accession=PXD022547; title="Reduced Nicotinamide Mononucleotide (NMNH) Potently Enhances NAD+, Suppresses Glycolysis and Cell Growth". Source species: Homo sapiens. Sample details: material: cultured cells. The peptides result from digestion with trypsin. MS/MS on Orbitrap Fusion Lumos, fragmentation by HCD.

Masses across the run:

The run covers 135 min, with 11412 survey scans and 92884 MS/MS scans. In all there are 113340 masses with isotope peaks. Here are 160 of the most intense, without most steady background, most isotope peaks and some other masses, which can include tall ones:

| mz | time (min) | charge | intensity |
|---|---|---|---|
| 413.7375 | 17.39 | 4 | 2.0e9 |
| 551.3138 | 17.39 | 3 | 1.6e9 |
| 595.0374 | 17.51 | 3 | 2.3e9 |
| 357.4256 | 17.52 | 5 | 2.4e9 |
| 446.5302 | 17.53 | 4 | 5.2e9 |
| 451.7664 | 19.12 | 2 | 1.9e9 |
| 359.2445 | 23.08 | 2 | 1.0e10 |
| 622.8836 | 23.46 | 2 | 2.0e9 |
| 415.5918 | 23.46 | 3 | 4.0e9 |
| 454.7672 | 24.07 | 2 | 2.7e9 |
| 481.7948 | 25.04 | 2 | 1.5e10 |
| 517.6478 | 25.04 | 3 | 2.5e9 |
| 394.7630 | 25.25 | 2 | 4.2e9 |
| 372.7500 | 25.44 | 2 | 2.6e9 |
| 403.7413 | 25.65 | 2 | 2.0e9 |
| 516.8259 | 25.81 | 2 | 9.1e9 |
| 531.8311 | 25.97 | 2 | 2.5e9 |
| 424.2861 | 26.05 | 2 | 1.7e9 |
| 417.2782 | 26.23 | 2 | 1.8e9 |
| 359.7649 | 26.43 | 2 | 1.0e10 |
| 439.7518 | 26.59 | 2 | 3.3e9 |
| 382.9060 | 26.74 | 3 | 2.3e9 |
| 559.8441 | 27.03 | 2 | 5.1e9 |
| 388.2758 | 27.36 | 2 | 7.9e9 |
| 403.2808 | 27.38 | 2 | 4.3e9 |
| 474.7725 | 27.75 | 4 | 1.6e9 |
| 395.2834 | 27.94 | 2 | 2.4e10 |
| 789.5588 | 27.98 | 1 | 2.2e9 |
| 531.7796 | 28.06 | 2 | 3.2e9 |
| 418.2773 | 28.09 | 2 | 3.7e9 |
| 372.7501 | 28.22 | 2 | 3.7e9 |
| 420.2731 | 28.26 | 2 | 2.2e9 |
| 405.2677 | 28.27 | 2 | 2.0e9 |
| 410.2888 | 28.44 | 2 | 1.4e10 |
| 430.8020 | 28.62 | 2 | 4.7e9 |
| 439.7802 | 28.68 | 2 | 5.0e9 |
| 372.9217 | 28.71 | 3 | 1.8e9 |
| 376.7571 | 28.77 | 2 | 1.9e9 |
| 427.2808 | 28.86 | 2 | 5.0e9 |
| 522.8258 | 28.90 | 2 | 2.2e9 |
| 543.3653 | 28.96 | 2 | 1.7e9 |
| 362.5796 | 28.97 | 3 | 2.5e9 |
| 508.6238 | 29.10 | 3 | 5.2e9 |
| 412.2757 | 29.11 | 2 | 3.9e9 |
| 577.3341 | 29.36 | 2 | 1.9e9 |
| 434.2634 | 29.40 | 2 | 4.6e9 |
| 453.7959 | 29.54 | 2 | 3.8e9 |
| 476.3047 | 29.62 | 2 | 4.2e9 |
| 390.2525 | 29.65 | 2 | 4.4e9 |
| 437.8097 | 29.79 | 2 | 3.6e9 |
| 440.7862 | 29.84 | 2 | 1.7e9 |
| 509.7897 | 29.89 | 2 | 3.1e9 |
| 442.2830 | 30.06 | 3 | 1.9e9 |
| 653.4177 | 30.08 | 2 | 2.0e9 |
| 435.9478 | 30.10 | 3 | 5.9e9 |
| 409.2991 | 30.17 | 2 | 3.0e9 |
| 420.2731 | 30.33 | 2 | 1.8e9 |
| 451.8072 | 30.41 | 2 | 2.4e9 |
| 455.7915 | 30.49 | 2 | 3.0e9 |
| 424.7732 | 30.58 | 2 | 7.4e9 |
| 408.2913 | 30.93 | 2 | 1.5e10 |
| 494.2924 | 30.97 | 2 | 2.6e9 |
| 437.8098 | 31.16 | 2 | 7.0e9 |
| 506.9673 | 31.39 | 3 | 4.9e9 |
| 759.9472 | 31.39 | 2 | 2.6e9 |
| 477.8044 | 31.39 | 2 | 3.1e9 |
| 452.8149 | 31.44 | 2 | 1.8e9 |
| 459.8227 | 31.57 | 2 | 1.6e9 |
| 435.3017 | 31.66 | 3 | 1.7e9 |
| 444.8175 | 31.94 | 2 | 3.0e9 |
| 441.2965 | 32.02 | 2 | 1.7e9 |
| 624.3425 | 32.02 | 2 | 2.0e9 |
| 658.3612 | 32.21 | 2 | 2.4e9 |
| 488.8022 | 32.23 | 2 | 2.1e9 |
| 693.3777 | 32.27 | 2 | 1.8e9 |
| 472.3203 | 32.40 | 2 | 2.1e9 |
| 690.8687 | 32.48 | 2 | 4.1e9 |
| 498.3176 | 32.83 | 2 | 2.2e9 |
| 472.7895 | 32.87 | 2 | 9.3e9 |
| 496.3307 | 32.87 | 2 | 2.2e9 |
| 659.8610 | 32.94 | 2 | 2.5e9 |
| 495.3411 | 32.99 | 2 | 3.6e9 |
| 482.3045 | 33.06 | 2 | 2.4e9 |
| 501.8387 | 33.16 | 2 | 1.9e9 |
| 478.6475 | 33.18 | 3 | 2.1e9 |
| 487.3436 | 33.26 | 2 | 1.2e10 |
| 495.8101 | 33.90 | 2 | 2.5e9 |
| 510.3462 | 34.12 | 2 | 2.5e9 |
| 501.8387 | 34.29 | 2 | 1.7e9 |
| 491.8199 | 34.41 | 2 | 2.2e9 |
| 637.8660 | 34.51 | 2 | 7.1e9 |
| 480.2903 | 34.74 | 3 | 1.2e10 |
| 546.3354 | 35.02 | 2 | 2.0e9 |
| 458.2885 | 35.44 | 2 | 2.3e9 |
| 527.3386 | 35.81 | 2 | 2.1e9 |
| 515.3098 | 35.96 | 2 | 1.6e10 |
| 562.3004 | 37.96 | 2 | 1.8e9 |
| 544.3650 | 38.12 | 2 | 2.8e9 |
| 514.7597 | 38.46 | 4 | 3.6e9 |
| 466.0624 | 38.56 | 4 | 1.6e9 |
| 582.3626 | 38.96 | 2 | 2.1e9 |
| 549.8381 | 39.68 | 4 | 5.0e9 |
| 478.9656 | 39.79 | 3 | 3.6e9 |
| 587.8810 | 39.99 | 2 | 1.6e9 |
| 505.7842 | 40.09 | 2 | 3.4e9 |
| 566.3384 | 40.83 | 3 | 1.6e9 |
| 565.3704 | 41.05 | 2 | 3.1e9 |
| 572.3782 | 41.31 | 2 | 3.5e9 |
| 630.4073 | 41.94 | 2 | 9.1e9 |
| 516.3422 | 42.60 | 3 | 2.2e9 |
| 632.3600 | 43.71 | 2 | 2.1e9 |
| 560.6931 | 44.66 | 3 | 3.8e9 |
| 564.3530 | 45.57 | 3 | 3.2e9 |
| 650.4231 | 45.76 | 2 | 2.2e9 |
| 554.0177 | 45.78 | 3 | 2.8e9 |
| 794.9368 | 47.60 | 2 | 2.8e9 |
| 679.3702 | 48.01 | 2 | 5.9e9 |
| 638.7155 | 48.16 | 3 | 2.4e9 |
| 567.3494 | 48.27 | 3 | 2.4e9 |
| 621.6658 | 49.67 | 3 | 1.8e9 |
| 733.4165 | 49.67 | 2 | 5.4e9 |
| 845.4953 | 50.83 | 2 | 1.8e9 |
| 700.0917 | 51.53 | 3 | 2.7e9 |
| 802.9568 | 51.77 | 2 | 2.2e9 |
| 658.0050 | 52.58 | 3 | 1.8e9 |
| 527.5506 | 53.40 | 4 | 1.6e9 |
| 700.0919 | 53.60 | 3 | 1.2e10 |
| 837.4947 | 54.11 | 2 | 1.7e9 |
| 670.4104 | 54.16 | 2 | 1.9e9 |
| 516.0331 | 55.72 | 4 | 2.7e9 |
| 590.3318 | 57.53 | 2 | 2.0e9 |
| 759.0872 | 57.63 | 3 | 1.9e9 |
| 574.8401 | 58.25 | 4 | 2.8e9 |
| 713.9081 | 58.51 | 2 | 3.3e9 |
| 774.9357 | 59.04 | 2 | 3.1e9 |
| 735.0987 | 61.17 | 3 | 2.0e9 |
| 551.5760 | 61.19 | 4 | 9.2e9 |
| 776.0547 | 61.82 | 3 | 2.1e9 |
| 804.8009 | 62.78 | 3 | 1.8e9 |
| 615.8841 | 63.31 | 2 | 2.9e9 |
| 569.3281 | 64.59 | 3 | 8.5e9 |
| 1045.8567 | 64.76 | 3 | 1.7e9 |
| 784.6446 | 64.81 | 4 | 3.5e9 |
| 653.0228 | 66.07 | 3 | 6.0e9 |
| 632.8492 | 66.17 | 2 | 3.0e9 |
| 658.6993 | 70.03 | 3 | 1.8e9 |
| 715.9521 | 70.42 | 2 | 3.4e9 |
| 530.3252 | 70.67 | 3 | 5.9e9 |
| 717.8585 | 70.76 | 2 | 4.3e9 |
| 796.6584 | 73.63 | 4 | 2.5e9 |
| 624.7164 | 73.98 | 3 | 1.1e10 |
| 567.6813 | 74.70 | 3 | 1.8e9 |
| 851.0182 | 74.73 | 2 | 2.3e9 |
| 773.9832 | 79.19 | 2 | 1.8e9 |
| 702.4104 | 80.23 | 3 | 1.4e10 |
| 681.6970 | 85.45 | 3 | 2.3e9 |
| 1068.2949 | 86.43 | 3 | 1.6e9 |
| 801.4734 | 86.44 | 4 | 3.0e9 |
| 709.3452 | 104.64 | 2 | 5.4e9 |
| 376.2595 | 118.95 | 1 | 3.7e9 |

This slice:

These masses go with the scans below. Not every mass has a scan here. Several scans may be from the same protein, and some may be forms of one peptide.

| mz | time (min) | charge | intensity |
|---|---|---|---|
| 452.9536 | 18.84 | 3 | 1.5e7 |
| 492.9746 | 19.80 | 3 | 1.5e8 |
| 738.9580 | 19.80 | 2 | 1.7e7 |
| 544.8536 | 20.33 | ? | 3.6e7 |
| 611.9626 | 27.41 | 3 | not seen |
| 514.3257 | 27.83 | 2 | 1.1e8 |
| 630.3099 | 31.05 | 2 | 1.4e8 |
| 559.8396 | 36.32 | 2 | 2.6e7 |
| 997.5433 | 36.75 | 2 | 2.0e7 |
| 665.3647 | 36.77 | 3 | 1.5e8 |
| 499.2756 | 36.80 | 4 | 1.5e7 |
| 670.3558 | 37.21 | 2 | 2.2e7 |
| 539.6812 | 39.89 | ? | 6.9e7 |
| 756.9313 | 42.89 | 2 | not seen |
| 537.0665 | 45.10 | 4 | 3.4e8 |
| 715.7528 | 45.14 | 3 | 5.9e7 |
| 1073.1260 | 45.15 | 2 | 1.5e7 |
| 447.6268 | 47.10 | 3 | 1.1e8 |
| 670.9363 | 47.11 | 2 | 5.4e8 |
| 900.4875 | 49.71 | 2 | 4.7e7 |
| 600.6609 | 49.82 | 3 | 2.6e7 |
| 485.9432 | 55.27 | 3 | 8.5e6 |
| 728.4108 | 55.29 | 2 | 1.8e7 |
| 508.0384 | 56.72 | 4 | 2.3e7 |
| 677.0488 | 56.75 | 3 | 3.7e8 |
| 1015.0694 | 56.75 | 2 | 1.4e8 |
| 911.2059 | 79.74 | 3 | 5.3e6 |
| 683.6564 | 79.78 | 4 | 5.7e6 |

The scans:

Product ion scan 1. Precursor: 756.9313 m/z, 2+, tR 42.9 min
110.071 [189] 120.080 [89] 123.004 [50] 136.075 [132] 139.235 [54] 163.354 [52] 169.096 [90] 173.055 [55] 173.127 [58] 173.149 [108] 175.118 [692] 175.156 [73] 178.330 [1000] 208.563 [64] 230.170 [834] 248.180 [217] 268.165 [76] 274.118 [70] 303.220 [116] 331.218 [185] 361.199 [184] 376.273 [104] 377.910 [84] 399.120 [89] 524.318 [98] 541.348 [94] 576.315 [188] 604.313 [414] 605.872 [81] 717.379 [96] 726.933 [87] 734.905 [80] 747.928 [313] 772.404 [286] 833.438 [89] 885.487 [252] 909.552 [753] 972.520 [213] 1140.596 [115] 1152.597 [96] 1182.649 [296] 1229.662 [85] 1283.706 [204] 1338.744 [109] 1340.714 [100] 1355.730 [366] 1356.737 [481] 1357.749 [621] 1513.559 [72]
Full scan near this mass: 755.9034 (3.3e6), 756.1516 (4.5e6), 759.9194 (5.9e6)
ID: (tmt)-TGSEPALSPAVVR
Confidence: 99%
Marked peaks: 175.118 is y1, 230.170 is tag ion, 268.165 is internal PAV, 303.220 is a1, 331.218 is b1, 524.318 is y5-NH3, 541.348 is y5, 576.315 is a4, 604.313 is b4, 747.928 is precursor-H2O++, 772.404 is b6, 885.487 is b7, 909.552 is y9, 972.520 is b8, 1182.649 is y12, 1338.744 is b12

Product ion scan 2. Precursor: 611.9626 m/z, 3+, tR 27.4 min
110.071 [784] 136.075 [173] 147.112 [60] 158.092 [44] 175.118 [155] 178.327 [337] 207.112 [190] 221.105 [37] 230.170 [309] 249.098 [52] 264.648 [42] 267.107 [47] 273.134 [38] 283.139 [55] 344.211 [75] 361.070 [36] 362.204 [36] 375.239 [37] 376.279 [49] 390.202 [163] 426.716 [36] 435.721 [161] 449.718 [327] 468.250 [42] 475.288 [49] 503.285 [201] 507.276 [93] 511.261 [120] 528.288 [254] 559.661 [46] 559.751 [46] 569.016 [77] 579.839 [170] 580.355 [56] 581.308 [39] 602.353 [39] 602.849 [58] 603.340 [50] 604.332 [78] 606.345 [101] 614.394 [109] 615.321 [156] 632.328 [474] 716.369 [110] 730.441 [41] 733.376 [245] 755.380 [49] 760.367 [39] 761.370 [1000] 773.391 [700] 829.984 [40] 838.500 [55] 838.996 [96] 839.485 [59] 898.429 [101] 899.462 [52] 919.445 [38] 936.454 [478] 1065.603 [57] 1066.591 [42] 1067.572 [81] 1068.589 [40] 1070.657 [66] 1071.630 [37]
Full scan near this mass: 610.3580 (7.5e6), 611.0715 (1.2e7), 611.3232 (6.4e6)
ID: (tmt)-C(cam)LEEHYGTSPGQAR
Confidence: 99%
Marked peaks: 110.071 is H immonium, 136.075 is Y immonium, 158.092 is y1-NH3, 175.118 is y1, 230.170 is tag ion, 249.098 is internal EH-H2O, 264.648 is y5++, 267.107 is internal EH, 283.139 is internal PGQ, 362.204 is a1, 390.202 is b1, 449.718 is b5++, 475.288 is a2, 503.285 is b2, 511.261 is y5-NH3, 528.288 is y5, 604.332 is a3, 615.321 is y6, 632.328 is b3, 716.369 is y7, 733.376 is a4, 755.380 is y8-H2O, 761.370 is b4, 773.391 is y8, 898.429 is b5, 936.454 is y9

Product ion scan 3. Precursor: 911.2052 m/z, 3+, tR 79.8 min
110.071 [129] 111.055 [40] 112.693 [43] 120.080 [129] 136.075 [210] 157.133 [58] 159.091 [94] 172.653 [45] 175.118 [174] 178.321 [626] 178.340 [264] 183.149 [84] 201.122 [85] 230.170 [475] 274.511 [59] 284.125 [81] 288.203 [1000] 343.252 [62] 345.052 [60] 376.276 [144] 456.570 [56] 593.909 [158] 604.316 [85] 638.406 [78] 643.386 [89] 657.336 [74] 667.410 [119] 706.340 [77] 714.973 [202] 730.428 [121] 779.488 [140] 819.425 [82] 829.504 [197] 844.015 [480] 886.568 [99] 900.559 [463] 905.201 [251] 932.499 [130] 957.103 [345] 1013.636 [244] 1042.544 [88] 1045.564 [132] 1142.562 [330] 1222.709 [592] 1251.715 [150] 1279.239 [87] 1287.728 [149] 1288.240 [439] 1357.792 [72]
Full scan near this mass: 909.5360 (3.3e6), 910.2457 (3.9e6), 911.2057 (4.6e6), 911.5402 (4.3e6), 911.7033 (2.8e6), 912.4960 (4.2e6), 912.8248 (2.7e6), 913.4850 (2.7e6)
ID: (tmt)-LK(tmt)K(tmt)ELEEELLLSSEDLR
Confidence: 99%
Marked peaks: 175.118 is y1, 201.122 is internal LS, 230.170 is tag ion, 288.203 is y2, 343.252 is b1, 593.909 is b4++, 706.340 is y6, 714.973 is b6++, 779.488 is b7++, 819.425 is y7, 844.015 is b8++, 900.559 is b9++, 905.201 is precursor-H2O+++, 932.499 is y8, 957.103 is b10++, 1013.636 is b11++, 1222.709 is b15++, 1279.239 is b16++

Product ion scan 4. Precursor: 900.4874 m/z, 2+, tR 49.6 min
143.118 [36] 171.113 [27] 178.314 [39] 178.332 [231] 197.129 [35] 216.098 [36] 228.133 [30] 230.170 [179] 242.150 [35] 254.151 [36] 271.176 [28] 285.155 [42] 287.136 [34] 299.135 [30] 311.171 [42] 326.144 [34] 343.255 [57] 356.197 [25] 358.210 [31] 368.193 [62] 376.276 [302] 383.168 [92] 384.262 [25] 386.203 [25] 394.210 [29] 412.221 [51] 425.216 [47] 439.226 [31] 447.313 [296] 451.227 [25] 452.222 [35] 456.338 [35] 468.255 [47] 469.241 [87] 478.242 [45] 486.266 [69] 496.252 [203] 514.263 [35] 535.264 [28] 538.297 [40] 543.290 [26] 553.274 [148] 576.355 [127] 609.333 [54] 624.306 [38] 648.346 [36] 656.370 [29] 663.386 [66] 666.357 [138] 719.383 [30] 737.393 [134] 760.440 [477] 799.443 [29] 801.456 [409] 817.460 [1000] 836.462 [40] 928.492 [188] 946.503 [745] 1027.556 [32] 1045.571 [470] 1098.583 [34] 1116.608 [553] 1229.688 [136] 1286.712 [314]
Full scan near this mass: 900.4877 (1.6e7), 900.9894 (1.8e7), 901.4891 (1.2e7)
ID: GAGTGGLGLAVEGPSEAK(tmt)
Confidence: 99%
Marked peaks: 143.118 is internal GL-CO, 171.113 is internal GL, 216.098 is internal GTG, 228.133 is internal GGL, 230.170 is tag ion, 242.150 is internal GLA, 285.155 is internal GGLG, 287.136 is b4, 326.144 is b5-H2O, 376.276 is y1, 383.168 is b6-H2O, 447.313 is y2, 486.266 is a7, 496.252 is b7-H2O, 514.263 is b7, 553.274 is b8-H2O, 576.355 is y3, 663.386 is y4, 666.357 is b9-H2O, 737.393 is b10-H2O, 760.440 is y5, 799.443 is y6-H2O, 817.460 is y6, 836.462 is y16++, 928.492 is y7-H2O, 946.503 is y7, 1027.556 is y8-H2O, 1045.571 is y8, 1116.608 is y9, 1229.688 is y10, 1286.712 is y11

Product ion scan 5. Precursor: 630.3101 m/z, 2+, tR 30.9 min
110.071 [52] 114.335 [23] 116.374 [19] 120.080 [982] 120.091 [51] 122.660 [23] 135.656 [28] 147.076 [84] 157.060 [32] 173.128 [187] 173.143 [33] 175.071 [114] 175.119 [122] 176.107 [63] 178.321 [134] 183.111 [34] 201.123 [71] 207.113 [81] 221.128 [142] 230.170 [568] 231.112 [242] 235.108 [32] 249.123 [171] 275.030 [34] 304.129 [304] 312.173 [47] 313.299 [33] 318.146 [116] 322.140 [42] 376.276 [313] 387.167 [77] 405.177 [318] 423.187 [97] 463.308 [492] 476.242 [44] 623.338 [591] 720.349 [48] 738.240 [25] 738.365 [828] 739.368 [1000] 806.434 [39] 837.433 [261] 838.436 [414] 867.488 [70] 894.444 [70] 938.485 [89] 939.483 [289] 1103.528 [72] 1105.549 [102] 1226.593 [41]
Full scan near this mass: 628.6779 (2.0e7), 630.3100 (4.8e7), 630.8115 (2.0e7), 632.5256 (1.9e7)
ID: SSFTVDC(cam)SK(tmt)
Confidence: 99%
Marked peaks: 120.080 is F immonium, 147.076 is a2, 157.060 is b2-H2O, 173.128 is internal TV-CO, 175.071 is b2, 183.111 is internal TV-H2O, 201.123 is internal TV, 207.113 is internal SF-CO, 221.128 is internal FT-CO, 230.170 is tag ion, 231.112 is internal FT-H2O, 235.108 is internal SF, 249.123 is internal FT, 304.129 is b3-H2O, 322.140 is b3, 376.276 is y1, 405.177 is b4-H2O, 423.187 is b4, 463.308 is y2, 623.338 is y3, 720.349 is y4-H2O, 738.365 is y4, 837.433 is y5, 938.485 is y6

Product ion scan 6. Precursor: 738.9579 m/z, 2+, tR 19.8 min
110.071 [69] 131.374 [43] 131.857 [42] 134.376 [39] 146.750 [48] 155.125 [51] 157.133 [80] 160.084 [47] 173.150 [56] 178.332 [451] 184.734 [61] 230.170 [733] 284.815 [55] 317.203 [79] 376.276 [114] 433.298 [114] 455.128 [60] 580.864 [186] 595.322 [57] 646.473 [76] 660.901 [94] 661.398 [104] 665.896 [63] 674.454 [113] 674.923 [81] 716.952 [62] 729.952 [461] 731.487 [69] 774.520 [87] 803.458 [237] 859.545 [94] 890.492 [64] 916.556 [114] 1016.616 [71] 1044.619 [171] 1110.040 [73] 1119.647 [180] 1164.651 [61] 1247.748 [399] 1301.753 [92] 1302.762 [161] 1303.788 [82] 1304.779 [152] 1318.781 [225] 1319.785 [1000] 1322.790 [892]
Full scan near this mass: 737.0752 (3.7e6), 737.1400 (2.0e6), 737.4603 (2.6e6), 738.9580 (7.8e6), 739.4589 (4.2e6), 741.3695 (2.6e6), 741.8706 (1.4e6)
ID: (tmt)-SK(tmt)GAGGQGK(tmt)
Confidence: 99%
Marked peaks: 230.170 is tag ion, 317.203 is b1, 376.276 is y1, 433.298 is y2, 580.864 is y8++, 646.473 is a2, 674.454 is b2, 729.952 is precursor-H2O++, 731.487 is b3, 803.458 is y7, 859.545 is b5, 916.556 is b6, 1044.619 is b7

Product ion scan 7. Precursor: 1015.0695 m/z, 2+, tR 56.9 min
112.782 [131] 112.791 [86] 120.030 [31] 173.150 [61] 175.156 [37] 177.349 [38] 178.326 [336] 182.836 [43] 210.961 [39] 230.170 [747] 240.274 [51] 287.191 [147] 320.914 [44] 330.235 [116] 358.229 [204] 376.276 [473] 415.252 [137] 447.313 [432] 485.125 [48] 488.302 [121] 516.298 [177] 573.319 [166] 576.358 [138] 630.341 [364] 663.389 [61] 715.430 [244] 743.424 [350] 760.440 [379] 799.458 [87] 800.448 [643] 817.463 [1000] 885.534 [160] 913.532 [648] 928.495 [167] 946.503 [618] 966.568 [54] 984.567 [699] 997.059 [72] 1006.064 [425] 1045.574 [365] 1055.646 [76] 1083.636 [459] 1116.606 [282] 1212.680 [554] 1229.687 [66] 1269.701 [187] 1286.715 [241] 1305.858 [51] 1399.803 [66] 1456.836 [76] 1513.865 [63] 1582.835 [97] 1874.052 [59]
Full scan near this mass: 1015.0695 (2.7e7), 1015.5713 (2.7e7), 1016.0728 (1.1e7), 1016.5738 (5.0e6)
Relative to scan 4, this peptide measures about 229.16 Da heavier. Recurring here: that scan's y4, y5, y6, y7, y8, y9, y10 and y11. Shifted by that mass: that scan's b4 to 516.298, b7 to 743.424.
ID: (tmt)-GAGTGGLGLAVEGPSEAK(tmt)
Confidence: 99%
Marked peaks: 230.170 is tag ion, 287.191 is b1, 330.235 is a2, 358.229 is b2, 376.276 is y1, 415.252 is b3, 447.313 is y2, 488.302 is a4, 516.298 is b4, 573.319 is b5, 576.358 is y3, 630.341 is b6, 663.389 is y4, 715.430 is a7, 743.424 is b7, 760.440 is y5, 799.458 is y6-H2O, 800.448 is b8, 817.463 is y6, 885.534 is a9, 913.532 is b9, 928.495 is y7-H2O, 946.503 is y7, 984.567 is b10, 1006.064 is precursor-H2O++, 1045.574 is y8, 1055.646 is a11, 1083.636 is b11, 1116.606 is y9, 1212.680 is b12, 1229.687 is y10, 1269.701 is b13, 1286.715 is y11, 1399.803 is y12, 1582.835 is b16

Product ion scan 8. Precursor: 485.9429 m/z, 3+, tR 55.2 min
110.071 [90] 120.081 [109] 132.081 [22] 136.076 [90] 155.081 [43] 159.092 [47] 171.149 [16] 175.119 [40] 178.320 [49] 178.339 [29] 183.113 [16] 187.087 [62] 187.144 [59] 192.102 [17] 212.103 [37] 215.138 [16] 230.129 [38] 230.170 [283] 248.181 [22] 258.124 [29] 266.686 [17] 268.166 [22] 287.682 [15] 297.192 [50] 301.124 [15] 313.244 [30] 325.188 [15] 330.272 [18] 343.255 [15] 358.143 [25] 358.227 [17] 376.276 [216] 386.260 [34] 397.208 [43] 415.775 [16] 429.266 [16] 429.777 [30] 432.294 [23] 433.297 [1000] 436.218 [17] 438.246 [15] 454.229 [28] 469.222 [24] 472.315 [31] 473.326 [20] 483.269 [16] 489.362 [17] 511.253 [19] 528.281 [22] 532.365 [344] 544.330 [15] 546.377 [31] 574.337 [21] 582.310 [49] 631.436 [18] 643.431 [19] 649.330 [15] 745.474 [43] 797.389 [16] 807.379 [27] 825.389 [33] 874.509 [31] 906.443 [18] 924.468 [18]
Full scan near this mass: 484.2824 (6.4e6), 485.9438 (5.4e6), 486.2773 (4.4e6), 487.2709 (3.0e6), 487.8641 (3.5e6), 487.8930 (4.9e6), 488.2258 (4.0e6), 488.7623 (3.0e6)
ID: AWGPGLEGGVVGK(tmt)
Confidence: 99%
Marked peaks: 155.081 is internal GP, 159.092 is W immonium, 212.103 is internal GPG, 230.129 is a2, 230.170 is tag ion, 258.124 is b2, 266.686 is y3++, 268.166 is internal PGL, 325.188 is internal GPGL, 376.276 is y1, 397.208 is internal PGLE, 433.297 is y2, 454.229 is internal PGLEG, 469.222 is b5, 511.253 is internal PGLEGG, 532.365 is y3, 582.310 is b6, 631.436 is y4, 745.474 is y6, 797.389 is a9, 807.379 is b9-H2O, 825.389 is b9, 874.509 is y7, 906.443 is b10-H2O, 924.468 is b10

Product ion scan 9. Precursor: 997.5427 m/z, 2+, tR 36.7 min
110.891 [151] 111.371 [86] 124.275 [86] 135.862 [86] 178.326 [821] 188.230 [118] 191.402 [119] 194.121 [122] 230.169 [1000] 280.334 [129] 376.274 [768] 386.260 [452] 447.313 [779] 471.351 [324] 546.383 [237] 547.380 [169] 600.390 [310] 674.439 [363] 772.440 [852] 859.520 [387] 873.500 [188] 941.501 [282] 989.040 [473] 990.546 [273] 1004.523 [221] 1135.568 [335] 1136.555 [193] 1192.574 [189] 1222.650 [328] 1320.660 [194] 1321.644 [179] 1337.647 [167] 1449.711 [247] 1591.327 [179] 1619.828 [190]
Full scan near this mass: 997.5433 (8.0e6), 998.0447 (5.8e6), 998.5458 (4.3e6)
ID: LK(tmt)EGDTMMGQQVAK(tmt)
Confidence: 99%
Marked peaks: 230.169 is tag ion, 376.274 is y1, 447.313 is y2, 471.351 is b2, 546.383 is y3, 600.390 is b3, 674.439 is y4, 772.440 is b5, 859.520 is y6, 873.500 is b6, 989.040 is precursor-NH3++, 990.546 is y7, 1004.523 is b7, 1135.568 is b8, 1192.574 is b9, 1222.650 is y9, 1320.660 is b10

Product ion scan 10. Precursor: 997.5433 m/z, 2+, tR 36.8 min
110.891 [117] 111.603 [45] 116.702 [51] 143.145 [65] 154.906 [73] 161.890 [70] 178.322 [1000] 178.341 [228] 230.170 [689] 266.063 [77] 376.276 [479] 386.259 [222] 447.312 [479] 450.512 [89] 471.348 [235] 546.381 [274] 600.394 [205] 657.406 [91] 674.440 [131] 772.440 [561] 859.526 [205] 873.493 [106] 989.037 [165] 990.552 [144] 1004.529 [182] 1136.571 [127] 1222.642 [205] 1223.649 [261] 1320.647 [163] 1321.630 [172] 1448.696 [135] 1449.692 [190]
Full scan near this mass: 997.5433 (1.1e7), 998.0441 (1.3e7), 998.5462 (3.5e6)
Same precursor as scan 9 and at about the same time. The peaks in common include scan 9's b10, y1, y2, y3, y4, y6, y7 and y9.
ID: LK(tmt)EGDTMMGQQVAK(tmt)
Confidence: 99%
Marked peaks: 230.170 is tag ion, 376.276 is y1, 447.312 is y2, 471.348 is b2, 546.381 is y3, 600.394 is b3, 657.406 is b4, 674.440 is y4, 772.440 is b5, 859.526 is y6, 873.493 is b6, 989.037 is precursor-NH3++, 990.552 is y7, 1004.529 is b7, 1222.642 is y9, 1223.649 is y9 isotope, 1320.647 is b10, 1448.696 is b11, 1449.692 is b11 isotope

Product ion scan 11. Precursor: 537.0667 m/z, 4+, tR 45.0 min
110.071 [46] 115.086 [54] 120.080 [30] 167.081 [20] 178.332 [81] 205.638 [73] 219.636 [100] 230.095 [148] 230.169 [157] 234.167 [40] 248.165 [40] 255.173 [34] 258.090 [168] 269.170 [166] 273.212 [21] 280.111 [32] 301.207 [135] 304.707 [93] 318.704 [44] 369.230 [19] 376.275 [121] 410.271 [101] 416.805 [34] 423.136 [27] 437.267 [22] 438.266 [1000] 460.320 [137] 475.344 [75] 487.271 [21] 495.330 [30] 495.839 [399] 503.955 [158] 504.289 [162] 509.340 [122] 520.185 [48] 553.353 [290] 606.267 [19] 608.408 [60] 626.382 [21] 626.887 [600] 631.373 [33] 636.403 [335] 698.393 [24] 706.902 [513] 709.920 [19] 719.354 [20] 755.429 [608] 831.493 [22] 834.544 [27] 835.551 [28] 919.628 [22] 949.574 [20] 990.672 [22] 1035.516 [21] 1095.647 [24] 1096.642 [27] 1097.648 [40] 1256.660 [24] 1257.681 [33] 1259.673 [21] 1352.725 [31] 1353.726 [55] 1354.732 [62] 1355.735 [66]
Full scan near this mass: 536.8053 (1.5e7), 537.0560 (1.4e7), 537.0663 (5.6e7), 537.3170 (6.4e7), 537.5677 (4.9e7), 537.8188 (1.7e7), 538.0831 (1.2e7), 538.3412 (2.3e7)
ID: (tmt)-AHVVPC(cam)FDASK(tmt)VK(tmt)
Confidence: 99%
Marked peaks: 110.071 is H immonium, 120.080 is F immonium, 219.636 is b2++, 230.095 is internal PC(cam)-CO, 230.169 is tag ion, 258.090 is internal PC(cam), 269.170 is b3++, 273.212 is a1, 301.207 is b1, 318.704 is b4++, 376.275 is y1, 410.271 is a2, 416.805 is y3++, 423.136 is internal C(cam)FD, 438.266 is b2, 460.320 is y4++, 475.344 is y2, 495.839 is y5++, 503.955 is y9+++, 504.289 is y9+++ isotope, 509.340 is a3, 520.185 is internal PC(cam)FD, 553.353 is y6++, 608.408 is a4, 626.887 is y7++, 636.403 is b4, 698.393 is y8-NH3++, 706.902 is y8++, 755.429 is y9++, 919.628 is y4, 990.672 is y5

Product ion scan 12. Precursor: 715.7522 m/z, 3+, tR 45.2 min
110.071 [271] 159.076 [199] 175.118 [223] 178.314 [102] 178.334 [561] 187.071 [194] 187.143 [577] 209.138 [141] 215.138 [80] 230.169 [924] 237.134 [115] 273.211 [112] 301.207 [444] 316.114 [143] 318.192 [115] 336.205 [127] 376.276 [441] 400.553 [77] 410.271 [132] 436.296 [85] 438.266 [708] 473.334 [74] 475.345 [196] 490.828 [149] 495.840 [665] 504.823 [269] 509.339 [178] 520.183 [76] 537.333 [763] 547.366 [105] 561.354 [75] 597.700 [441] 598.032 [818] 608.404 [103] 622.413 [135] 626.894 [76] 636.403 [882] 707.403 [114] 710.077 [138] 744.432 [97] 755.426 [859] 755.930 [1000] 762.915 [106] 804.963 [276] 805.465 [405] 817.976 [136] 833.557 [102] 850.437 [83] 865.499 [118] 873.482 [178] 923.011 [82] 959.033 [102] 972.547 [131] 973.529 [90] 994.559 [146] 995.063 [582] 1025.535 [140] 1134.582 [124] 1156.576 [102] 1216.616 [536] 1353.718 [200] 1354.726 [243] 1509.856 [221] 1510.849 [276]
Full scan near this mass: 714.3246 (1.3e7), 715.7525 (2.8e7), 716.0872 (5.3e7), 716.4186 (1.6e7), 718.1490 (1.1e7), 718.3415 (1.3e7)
The same neutral mass as scan 11, in a different charge state and at about the same time. Shared peaks include that scan's b1, b2, b4, y1, y2, y5++ and y9++.
ID: (tmt)-AHVVPC(cam)FDASK(tmt)VK(tmt)
Confidence: 99%
Marked peaks: 110.071 is H immonium, 230.169 is tag ion, 273.211 is a1, 301.207 is b1, 336.205 is internal HVV, 376.276 is y1, 410.271 is a2, 438.266 is b2, 475.345 is y2, 495.840 is y5++, 509.339 is a3, 520.183 is internal PC(cam)FD, 537.333 is b3, 608.404 is a4, 636.403 is b4, 710.077 is precursor-NH3+++, 755.426 is y9++, 755.930 is y9++ isotope, 804.963 is y10++, 805.465 is y10++ isotope, 1509.856 is y9, 1510.849 is y9 isotope

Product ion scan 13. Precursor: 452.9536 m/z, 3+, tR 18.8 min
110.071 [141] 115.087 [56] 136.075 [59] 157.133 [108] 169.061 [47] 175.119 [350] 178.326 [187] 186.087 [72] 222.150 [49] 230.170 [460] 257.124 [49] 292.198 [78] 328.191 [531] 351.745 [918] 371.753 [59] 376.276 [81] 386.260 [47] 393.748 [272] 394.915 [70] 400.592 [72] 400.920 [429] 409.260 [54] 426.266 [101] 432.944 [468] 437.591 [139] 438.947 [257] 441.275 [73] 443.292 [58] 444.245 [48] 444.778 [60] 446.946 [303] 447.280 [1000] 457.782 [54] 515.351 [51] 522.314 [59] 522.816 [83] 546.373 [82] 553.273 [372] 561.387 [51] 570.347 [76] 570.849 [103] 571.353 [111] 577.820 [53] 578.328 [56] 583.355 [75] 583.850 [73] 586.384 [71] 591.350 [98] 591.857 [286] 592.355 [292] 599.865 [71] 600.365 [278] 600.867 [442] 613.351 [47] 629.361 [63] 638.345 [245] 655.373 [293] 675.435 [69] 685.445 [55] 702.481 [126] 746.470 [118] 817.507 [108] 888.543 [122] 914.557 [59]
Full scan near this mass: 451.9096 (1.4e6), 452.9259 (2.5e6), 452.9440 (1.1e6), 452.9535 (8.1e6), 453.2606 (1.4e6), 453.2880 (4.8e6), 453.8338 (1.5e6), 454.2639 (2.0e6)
ID: (tmt)-GRPDVAK(tmt)R
Confidence: 98%
Marked peaks: 175.119 is y1, 222.150 is b2++, 230.170 is tag ion, 328.191 is b4++, 351.745 is y4++, 409.260 is y5++, 426.266 is b2-NH3, 443.292 is b2, 446.946 is precursor-H2O+++, 447.280 is precursor-NH3+++, 457.782 is y6++, 515.351 is y2-NH3, 583.355 is b7-NH3++, 586.384 is y3-NH3, 638.345 is b4-NH3, 655.373 is b4, 685.445 is y4-NH3, 702.481 is y4, 817.507 is y5, 914.557 is y6

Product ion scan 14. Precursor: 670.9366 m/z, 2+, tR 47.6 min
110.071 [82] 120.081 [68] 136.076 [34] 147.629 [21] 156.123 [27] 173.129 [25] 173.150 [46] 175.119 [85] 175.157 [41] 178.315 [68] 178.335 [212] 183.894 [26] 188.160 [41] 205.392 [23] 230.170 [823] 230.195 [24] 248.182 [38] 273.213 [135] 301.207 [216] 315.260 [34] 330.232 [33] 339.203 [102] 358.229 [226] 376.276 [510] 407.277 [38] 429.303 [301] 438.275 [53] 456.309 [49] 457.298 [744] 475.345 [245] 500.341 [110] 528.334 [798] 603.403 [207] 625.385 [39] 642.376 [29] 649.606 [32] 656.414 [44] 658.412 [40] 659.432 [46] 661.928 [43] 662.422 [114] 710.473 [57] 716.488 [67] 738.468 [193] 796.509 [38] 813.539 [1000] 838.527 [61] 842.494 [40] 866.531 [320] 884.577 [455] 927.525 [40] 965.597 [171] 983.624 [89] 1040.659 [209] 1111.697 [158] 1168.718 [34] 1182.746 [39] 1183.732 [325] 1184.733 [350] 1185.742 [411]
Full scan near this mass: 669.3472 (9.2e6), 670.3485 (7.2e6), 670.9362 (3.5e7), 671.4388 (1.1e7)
ID: (tmt)-AGVAPLQVK(tmt)
Confidence: 99%
Marked peaks: 230.170 is tag ion, 273.213 is a1, 301.207 is b1, 330.232 is a2, 339.203 is internal PLQ, 358.229 is b2, 376.276 is y1, 407.277 is y5++, 429.303 is a3, 457.298 is b3, 475.345 is y2, 500.341 is a4, 528.334 is b4, 603.403 is y3, 625.385 is b5, 661.928 is precursor-H2O++, 662.422 is precursor-NH3++, 710.473 is a6, 716.488 is y4, 738.468 is b6, 796.509 is y5-NH3, 813.539 is y5, 866.531 is b7, 884.577 is y6, 965.597 is b8, 1040.659 is y8

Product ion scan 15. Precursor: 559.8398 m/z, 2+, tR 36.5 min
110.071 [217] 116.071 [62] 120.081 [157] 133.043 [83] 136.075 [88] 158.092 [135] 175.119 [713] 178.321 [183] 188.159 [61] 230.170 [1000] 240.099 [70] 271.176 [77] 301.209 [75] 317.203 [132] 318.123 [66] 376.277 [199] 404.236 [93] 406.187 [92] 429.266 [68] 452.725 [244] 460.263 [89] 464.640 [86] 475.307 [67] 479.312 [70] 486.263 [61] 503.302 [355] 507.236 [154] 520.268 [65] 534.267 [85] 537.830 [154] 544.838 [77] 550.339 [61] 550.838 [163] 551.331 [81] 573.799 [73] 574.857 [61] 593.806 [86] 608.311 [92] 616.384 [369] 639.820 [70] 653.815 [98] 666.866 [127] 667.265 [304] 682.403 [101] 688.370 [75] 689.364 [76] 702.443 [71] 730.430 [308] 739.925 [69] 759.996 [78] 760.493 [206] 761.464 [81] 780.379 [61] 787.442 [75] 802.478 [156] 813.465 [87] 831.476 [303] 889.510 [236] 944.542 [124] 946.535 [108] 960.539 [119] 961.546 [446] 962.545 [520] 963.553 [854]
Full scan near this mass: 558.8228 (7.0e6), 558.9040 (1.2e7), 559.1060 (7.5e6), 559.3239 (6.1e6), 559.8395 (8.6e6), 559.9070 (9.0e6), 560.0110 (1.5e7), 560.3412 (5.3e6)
ID: (tmt)-SSVINTLR
Confidence: 99%
Marked peaks: 158.092 is y1-NH3, 175.119 is y1, 230.170 is tag ion, 271.176 is y2-NH3, 317.203 is b1, 404.236 is b2, 475.307 is a3, 486.263 is y4-NH3, 503.302 is b3, 550.838 is precursor-H2O++, 551.331 is precursor-NH3++, 616.384 is b4, 730.430 is b5, 802.478 is y7, 813.465 is b6-H2O, 831.476 is b6

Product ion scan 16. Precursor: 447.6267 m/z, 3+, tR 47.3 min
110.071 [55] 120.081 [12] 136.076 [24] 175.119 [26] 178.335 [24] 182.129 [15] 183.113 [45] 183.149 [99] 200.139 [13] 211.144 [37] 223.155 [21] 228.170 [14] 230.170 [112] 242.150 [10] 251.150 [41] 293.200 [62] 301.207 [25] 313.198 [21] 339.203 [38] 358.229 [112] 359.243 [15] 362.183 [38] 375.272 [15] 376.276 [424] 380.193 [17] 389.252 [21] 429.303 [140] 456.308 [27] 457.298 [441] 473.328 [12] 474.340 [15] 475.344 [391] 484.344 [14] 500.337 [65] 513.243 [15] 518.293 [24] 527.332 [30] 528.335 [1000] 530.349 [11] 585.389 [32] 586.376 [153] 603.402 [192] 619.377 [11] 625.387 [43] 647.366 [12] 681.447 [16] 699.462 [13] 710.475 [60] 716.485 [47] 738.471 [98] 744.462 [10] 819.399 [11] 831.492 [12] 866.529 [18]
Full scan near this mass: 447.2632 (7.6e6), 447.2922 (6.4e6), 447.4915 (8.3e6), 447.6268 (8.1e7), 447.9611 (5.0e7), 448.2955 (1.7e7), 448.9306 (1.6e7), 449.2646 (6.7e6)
Same neutral mass as scan 14, in a different charge state and at about the same time. The peaks in common include that scan's b4, b5, b6, b7, y1, y2, y3 and y4.
ID: (tmt)-AGVAPLQVK(tmt)
Confidence: 99%
Marked peaks: 183.149 is internal PL-CO, 211.144 is internal PL, 230.170 is tag ion, 242.150 is internal LQ, 301.207 is b1, 339.203 is internal PLQ, 358.229 is b2, 376.276 is y1, 429.303 is a3, 457.298 is b3, 475.344 is y2, 500.337 is a4, 528.335 is b4, 585.389 is y3-H2O, 586.376 is y3-NH3, 603.402 is y3, 625.387 is b5, 699.462 is y4-NH3, 710.475 is a6, 716.485 is y4, 738.471 is b6, 866.529 is b7

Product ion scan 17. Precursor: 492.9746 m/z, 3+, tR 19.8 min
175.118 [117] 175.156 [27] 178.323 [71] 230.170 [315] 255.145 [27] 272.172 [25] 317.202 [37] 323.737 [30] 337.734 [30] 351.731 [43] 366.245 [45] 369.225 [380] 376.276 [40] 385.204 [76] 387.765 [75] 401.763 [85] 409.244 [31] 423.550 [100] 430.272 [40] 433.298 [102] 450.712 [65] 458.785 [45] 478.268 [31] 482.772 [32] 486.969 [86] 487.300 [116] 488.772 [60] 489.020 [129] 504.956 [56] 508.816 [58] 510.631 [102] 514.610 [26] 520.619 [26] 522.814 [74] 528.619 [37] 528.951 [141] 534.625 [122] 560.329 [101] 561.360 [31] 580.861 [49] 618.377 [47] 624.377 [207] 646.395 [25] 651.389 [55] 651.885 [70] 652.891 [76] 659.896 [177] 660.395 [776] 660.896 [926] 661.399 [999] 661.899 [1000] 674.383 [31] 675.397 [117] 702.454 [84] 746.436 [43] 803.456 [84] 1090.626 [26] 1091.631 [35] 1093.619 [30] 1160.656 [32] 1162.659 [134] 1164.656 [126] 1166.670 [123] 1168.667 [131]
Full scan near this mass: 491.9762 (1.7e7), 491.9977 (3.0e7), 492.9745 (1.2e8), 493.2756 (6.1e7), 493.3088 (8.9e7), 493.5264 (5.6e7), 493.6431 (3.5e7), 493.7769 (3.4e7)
The same neutral mass as scan 6, in a different charge state and at about the same time. Recurring here: that scan's b1, y1, y2, y7 and y8++.
ID: (tmt)-SK(tmt)GAGGQGK(tmt)
Confidence: 90%
Marked peaks: 230.170 is tag ion, 317.202 is b1, 337.734 is b2++, 366.245 is b3++, 376.276 is y1, 401.763 is b4++, 430.272 is b5++, 433.298 is y2, 458.785 is b6++, 486.969 is precursor-H2O+++, 487.300 is precursor-NH3+++, 522.814 is b7++, 561.360 is y3, 580.861 is y8++, 618.377 is y4, 675.397 is y5, 746.436 is y6, 803.456 is y7

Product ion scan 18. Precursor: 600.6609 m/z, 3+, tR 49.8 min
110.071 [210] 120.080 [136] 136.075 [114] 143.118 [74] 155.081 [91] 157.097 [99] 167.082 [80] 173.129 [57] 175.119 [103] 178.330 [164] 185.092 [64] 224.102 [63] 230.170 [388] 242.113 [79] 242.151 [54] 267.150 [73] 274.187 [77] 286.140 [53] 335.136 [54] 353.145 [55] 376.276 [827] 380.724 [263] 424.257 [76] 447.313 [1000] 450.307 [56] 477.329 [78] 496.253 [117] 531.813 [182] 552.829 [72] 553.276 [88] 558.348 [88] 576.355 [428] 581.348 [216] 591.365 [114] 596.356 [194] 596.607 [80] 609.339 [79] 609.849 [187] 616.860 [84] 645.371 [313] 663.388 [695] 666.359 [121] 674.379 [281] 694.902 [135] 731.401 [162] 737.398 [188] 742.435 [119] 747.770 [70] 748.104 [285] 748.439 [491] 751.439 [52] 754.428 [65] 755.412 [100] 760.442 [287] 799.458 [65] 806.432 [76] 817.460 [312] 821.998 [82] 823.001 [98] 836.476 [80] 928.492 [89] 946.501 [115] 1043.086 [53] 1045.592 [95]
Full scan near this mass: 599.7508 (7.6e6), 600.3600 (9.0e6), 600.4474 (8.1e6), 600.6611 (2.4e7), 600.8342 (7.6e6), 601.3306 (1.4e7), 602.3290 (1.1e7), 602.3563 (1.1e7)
The same neutral mass as scan 4, in a different charge state and at about the same time. Recurring here: that scan's y1, y2, y3, y4, y5, y6 and y7.
ID: GAGTGGLGLAVEGPSEAK(tmt)
Confidence: 90%
Marked peaks: 155.081 is internal GP, 157.097 is internal PS-CO, 167.082 is internal PS-H2O, 185.092 is internal PS, 224.102 is internal GPS-H2O, 230.170 is tag ion, 242.113 is internal GPS, 242.151 is internal GLA, 286.140 is internal VEG, 376.276 is y1, 380.724 is y5++, 447.313 is y2, 496.253 is b7-H2O, 553.276 is b8-H2O, 558.348 is y3-H2O, 576.355 is y3, 645.371 is y4-H2O, 663.388 is y4, 666.359 is b9-H2O, 737.398 is b10-H2O, 742.435 is y5-H2O, 755.412 is b10, 760.442 is y5, 799.458 is y6-H2O, 817.460 is y6, 928.492 is y7-H2O, 946.501 is y7

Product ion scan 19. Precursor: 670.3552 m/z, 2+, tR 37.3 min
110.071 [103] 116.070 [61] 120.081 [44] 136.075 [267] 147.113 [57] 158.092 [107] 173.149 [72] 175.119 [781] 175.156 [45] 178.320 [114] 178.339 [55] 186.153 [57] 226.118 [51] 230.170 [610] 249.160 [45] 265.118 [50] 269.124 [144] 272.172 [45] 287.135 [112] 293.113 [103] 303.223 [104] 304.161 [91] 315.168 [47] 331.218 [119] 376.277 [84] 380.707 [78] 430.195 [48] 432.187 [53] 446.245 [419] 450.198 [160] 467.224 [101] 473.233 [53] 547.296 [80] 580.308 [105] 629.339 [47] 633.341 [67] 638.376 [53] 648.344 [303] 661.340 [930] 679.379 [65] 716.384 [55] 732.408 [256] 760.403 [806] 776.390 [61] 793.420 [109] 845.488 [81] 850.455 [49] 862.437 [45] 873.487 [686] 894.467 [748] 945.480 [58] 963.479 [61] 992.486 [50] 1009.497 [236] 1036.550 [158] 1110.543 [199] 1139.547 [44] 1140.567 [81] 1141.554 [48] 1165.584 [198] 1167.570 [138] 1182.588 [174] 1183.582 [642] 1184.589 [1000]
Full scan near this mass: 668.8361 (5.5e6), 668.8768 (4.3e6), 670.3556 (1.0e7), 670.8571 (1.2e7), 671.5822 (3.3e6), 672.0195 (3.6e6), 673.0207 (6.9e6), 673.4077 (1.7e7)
ID: (tmt)-TDTNVLYER
Confidence: 99%
Marked peaks: 136.075 is Y immonium, 158.092 is y1-NH3, 175.119 is y1, 230.170 is tag ion, 265.118 is internal YE-CO, 287.135 is y2-NH3, 293.113 is internal YE, 303.223 is a1, 304.161 is y2, 315.168 is internal TNV, 331.218 is b1, 430.195 is internal DTNV, 446.245 is b2, 450.198 is y3-NH3, 467.224 is y3, 547.296 is b3, 580.308 is y4, 633.341 is a4, 661.340 is b4, 679.379 is y5, 732.408 is a5, 760.403 is b5, 776.390 is y6-NH3, 793.420 is y6, 845.488 is a6, 873.487 is b6, 894.467 is y7, 1009.497 is y8, 1036.550 is b7, 1165.584 is b8

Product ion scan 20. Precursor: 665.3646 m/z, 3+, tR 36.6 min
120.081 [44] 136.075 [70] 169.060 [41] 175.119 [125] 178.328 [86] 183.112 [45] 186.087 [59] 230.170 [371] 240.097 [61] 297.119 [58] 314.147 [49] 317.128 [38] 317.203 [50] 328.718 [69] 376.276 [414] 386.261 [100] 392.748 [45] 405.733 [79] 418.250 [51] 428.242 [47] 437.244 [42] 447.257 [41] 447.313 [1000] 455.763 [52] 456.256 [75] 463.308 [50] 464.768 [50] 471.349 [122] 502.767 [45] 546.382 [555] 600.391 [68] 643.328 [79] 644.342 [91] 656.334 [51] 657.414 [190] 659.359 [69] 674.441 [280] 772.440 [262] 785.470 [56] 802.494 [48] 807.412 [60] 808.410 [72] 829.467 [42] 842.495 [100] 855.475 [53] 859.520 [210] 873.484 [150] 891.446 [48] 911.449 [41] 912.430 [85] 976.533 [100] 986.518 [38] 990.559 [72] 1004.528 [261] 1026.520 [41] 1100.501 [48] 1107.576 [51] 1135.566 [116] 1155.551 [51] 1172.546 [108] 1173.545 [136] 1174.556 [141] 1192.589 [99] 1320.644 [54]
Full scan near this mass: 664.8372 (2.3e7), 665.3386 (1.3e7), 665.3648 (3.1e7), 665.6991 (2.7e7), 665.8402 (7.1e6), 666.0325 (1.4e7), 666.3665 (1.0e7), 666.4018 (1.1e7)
The same neutral mass as scan 10, at another charge and at about the same time. Shared peaks include that scan's b7, b10, y1, y2, y3, y4, y6 and y7.
ID: LK(tmt)EGDTMMGQQVAK(tmt)
Confidence: 99%
Marked peaks: 186.087 is internal GQ, 230.170 is tag ion, 314.147 is internal GQQ, 317.128 is internal MGQ, 376.276 is y1, 428.242 is b6-H2O++, 437.244 is b6++, 447.313 is y2, 471.349 is b2, 502.767 is b7++, 546.382 is y3, 600.391 is b3, 657.414 is b4, 659.359 is precursor-H2O+++, 674.441 is y4, 772.440 is b5, 785.470 is y5-NH3, 802.494 is y5, 842.495 is y6-NH3, 855.475 is b6-H2O, 859.520 is y6, 873.484 is b6, 976.533 is a7, 986.518 is b7-H2O, 990.559 is y7, 1004.528 is b7, 1107.576 is a8, 1135.566 is b8, 1192.589 is b9, 1320.644 is b10

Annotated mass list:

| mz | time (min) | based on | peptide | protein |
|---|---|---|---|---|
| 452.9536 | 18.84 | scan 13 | (tmt)-GRPDVAK(tmt)R | BCAR3 |
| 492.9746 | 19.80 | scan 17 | (tmt)-SK(tmt)GAGGQGK(tmt) | FLNA |
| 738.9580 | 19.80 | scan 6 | (tmt)-SK(tmt)GAGGQGK(tmt) | FLNA |
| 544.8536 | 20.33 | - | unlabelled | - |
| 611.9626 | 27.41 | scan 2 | (tmt)-C(cam)LEEHYGTSPGQAR | BCAR3 |
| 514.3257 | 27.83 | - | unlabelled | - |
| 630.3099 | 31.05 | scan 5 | SSFTVDC(cam)SK(tmt) | FLNA |
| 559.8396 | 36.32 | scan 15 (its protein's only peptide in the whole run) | (tmt)-SSVINTLR | GNL2 (rests on one peptide) |
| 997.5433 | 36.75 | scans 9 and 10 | LK(tmt)EGDTMMGQQVAK(tmt) | PTGR1 |
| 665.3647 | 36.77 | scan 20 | LK(tmt)EGDTMMGQQVAK(tmt) | PTGR1 |
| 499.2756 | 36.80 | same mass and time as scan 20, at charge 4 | LK(tmt)EGDTMMGQQVAK(tmt) | PTGR1 |
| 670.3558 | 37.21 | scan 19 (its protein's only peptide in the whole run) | (tmt)-TDTNVLYER | AK6 (rests on one peptide) |
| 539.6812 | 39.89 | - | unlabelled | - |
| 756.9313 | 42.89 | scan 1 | (tmt)-TGSEPALSPAVVR | BCAR3 |
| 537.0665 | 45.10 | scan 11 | (tmt)-AHVVPC(cam)FDASK(tmt)VK(tmt) | FLNA |
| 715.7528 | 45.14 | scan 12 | (tmt)-AHVVPC(cam)FDASK(tmt)VK(tmt) | FLNA |
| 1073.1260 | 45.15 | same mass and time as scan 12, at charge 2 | (tmt)-AHVVPC(cam)FDASK(tmt)VK(tmt) | FLNA |
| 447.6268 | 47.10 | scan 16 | (tmt)-AGVAPLQVK(tmt) | FLNA |
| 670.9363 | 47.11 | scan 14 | (tmt)-AGVAPLQVK(tmt) | FLNA |
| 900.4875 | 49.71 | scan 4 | GAGTGGLGLAVEGPSEAK(tmt) | FLNA |
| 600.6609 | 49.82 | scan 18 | GAGTGGLGLAVEGPSEAK(tmt) | FLNA |
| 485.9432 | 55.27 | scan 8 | AWGPGLEGGVVGK(tmt) | FLNA |
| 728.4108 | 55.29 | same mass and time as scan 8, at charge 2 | AWGPGLEGGVVGK(tmt) | FLNA |
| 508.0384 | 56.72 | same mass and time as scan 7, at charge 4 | (tmt)-GAGTGGLGLAVEGPSEAK(tmt) | FLNA |
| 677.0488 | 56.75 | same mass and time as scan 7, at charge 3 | (tmt)-GAGTGGLGLAVEGPSEAK(tmt) | FLNA |
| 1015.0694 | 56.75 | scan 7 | (tmt)-GAGTGGLGLAVEGPSEAK(tmt) | FLNA |
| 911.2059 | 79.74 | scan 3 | (tmt)-LK(tmt)K(tmt)ELEEELLLSSEDLR | BCAR3 |
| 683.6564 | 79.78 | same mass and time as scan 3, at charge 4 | (tmt)-LK(tmt)K(tmt)ELEEELLLSSEDLR | BCAR3 |

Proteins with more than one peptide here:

- Scans 1, 2, 3 and 13: 4 peptides of Breast cancer anti-estrogen resistance protein 3 (BCAR3, O75815). These scans cover residues 134-150, 261-274, 281-288 and 368-380 of its 825 residues.
- Scans 4, 5, 6, 7, 8, 11, 12, 14, 16, 17 and 18: 6 peptides of Filamin-A (FLNA, P21333). These scans cover residues 581-593, 995-1003, 1152-1164, 1382-1399, 1478-1486 and 2576-2584 of its 2647 residues.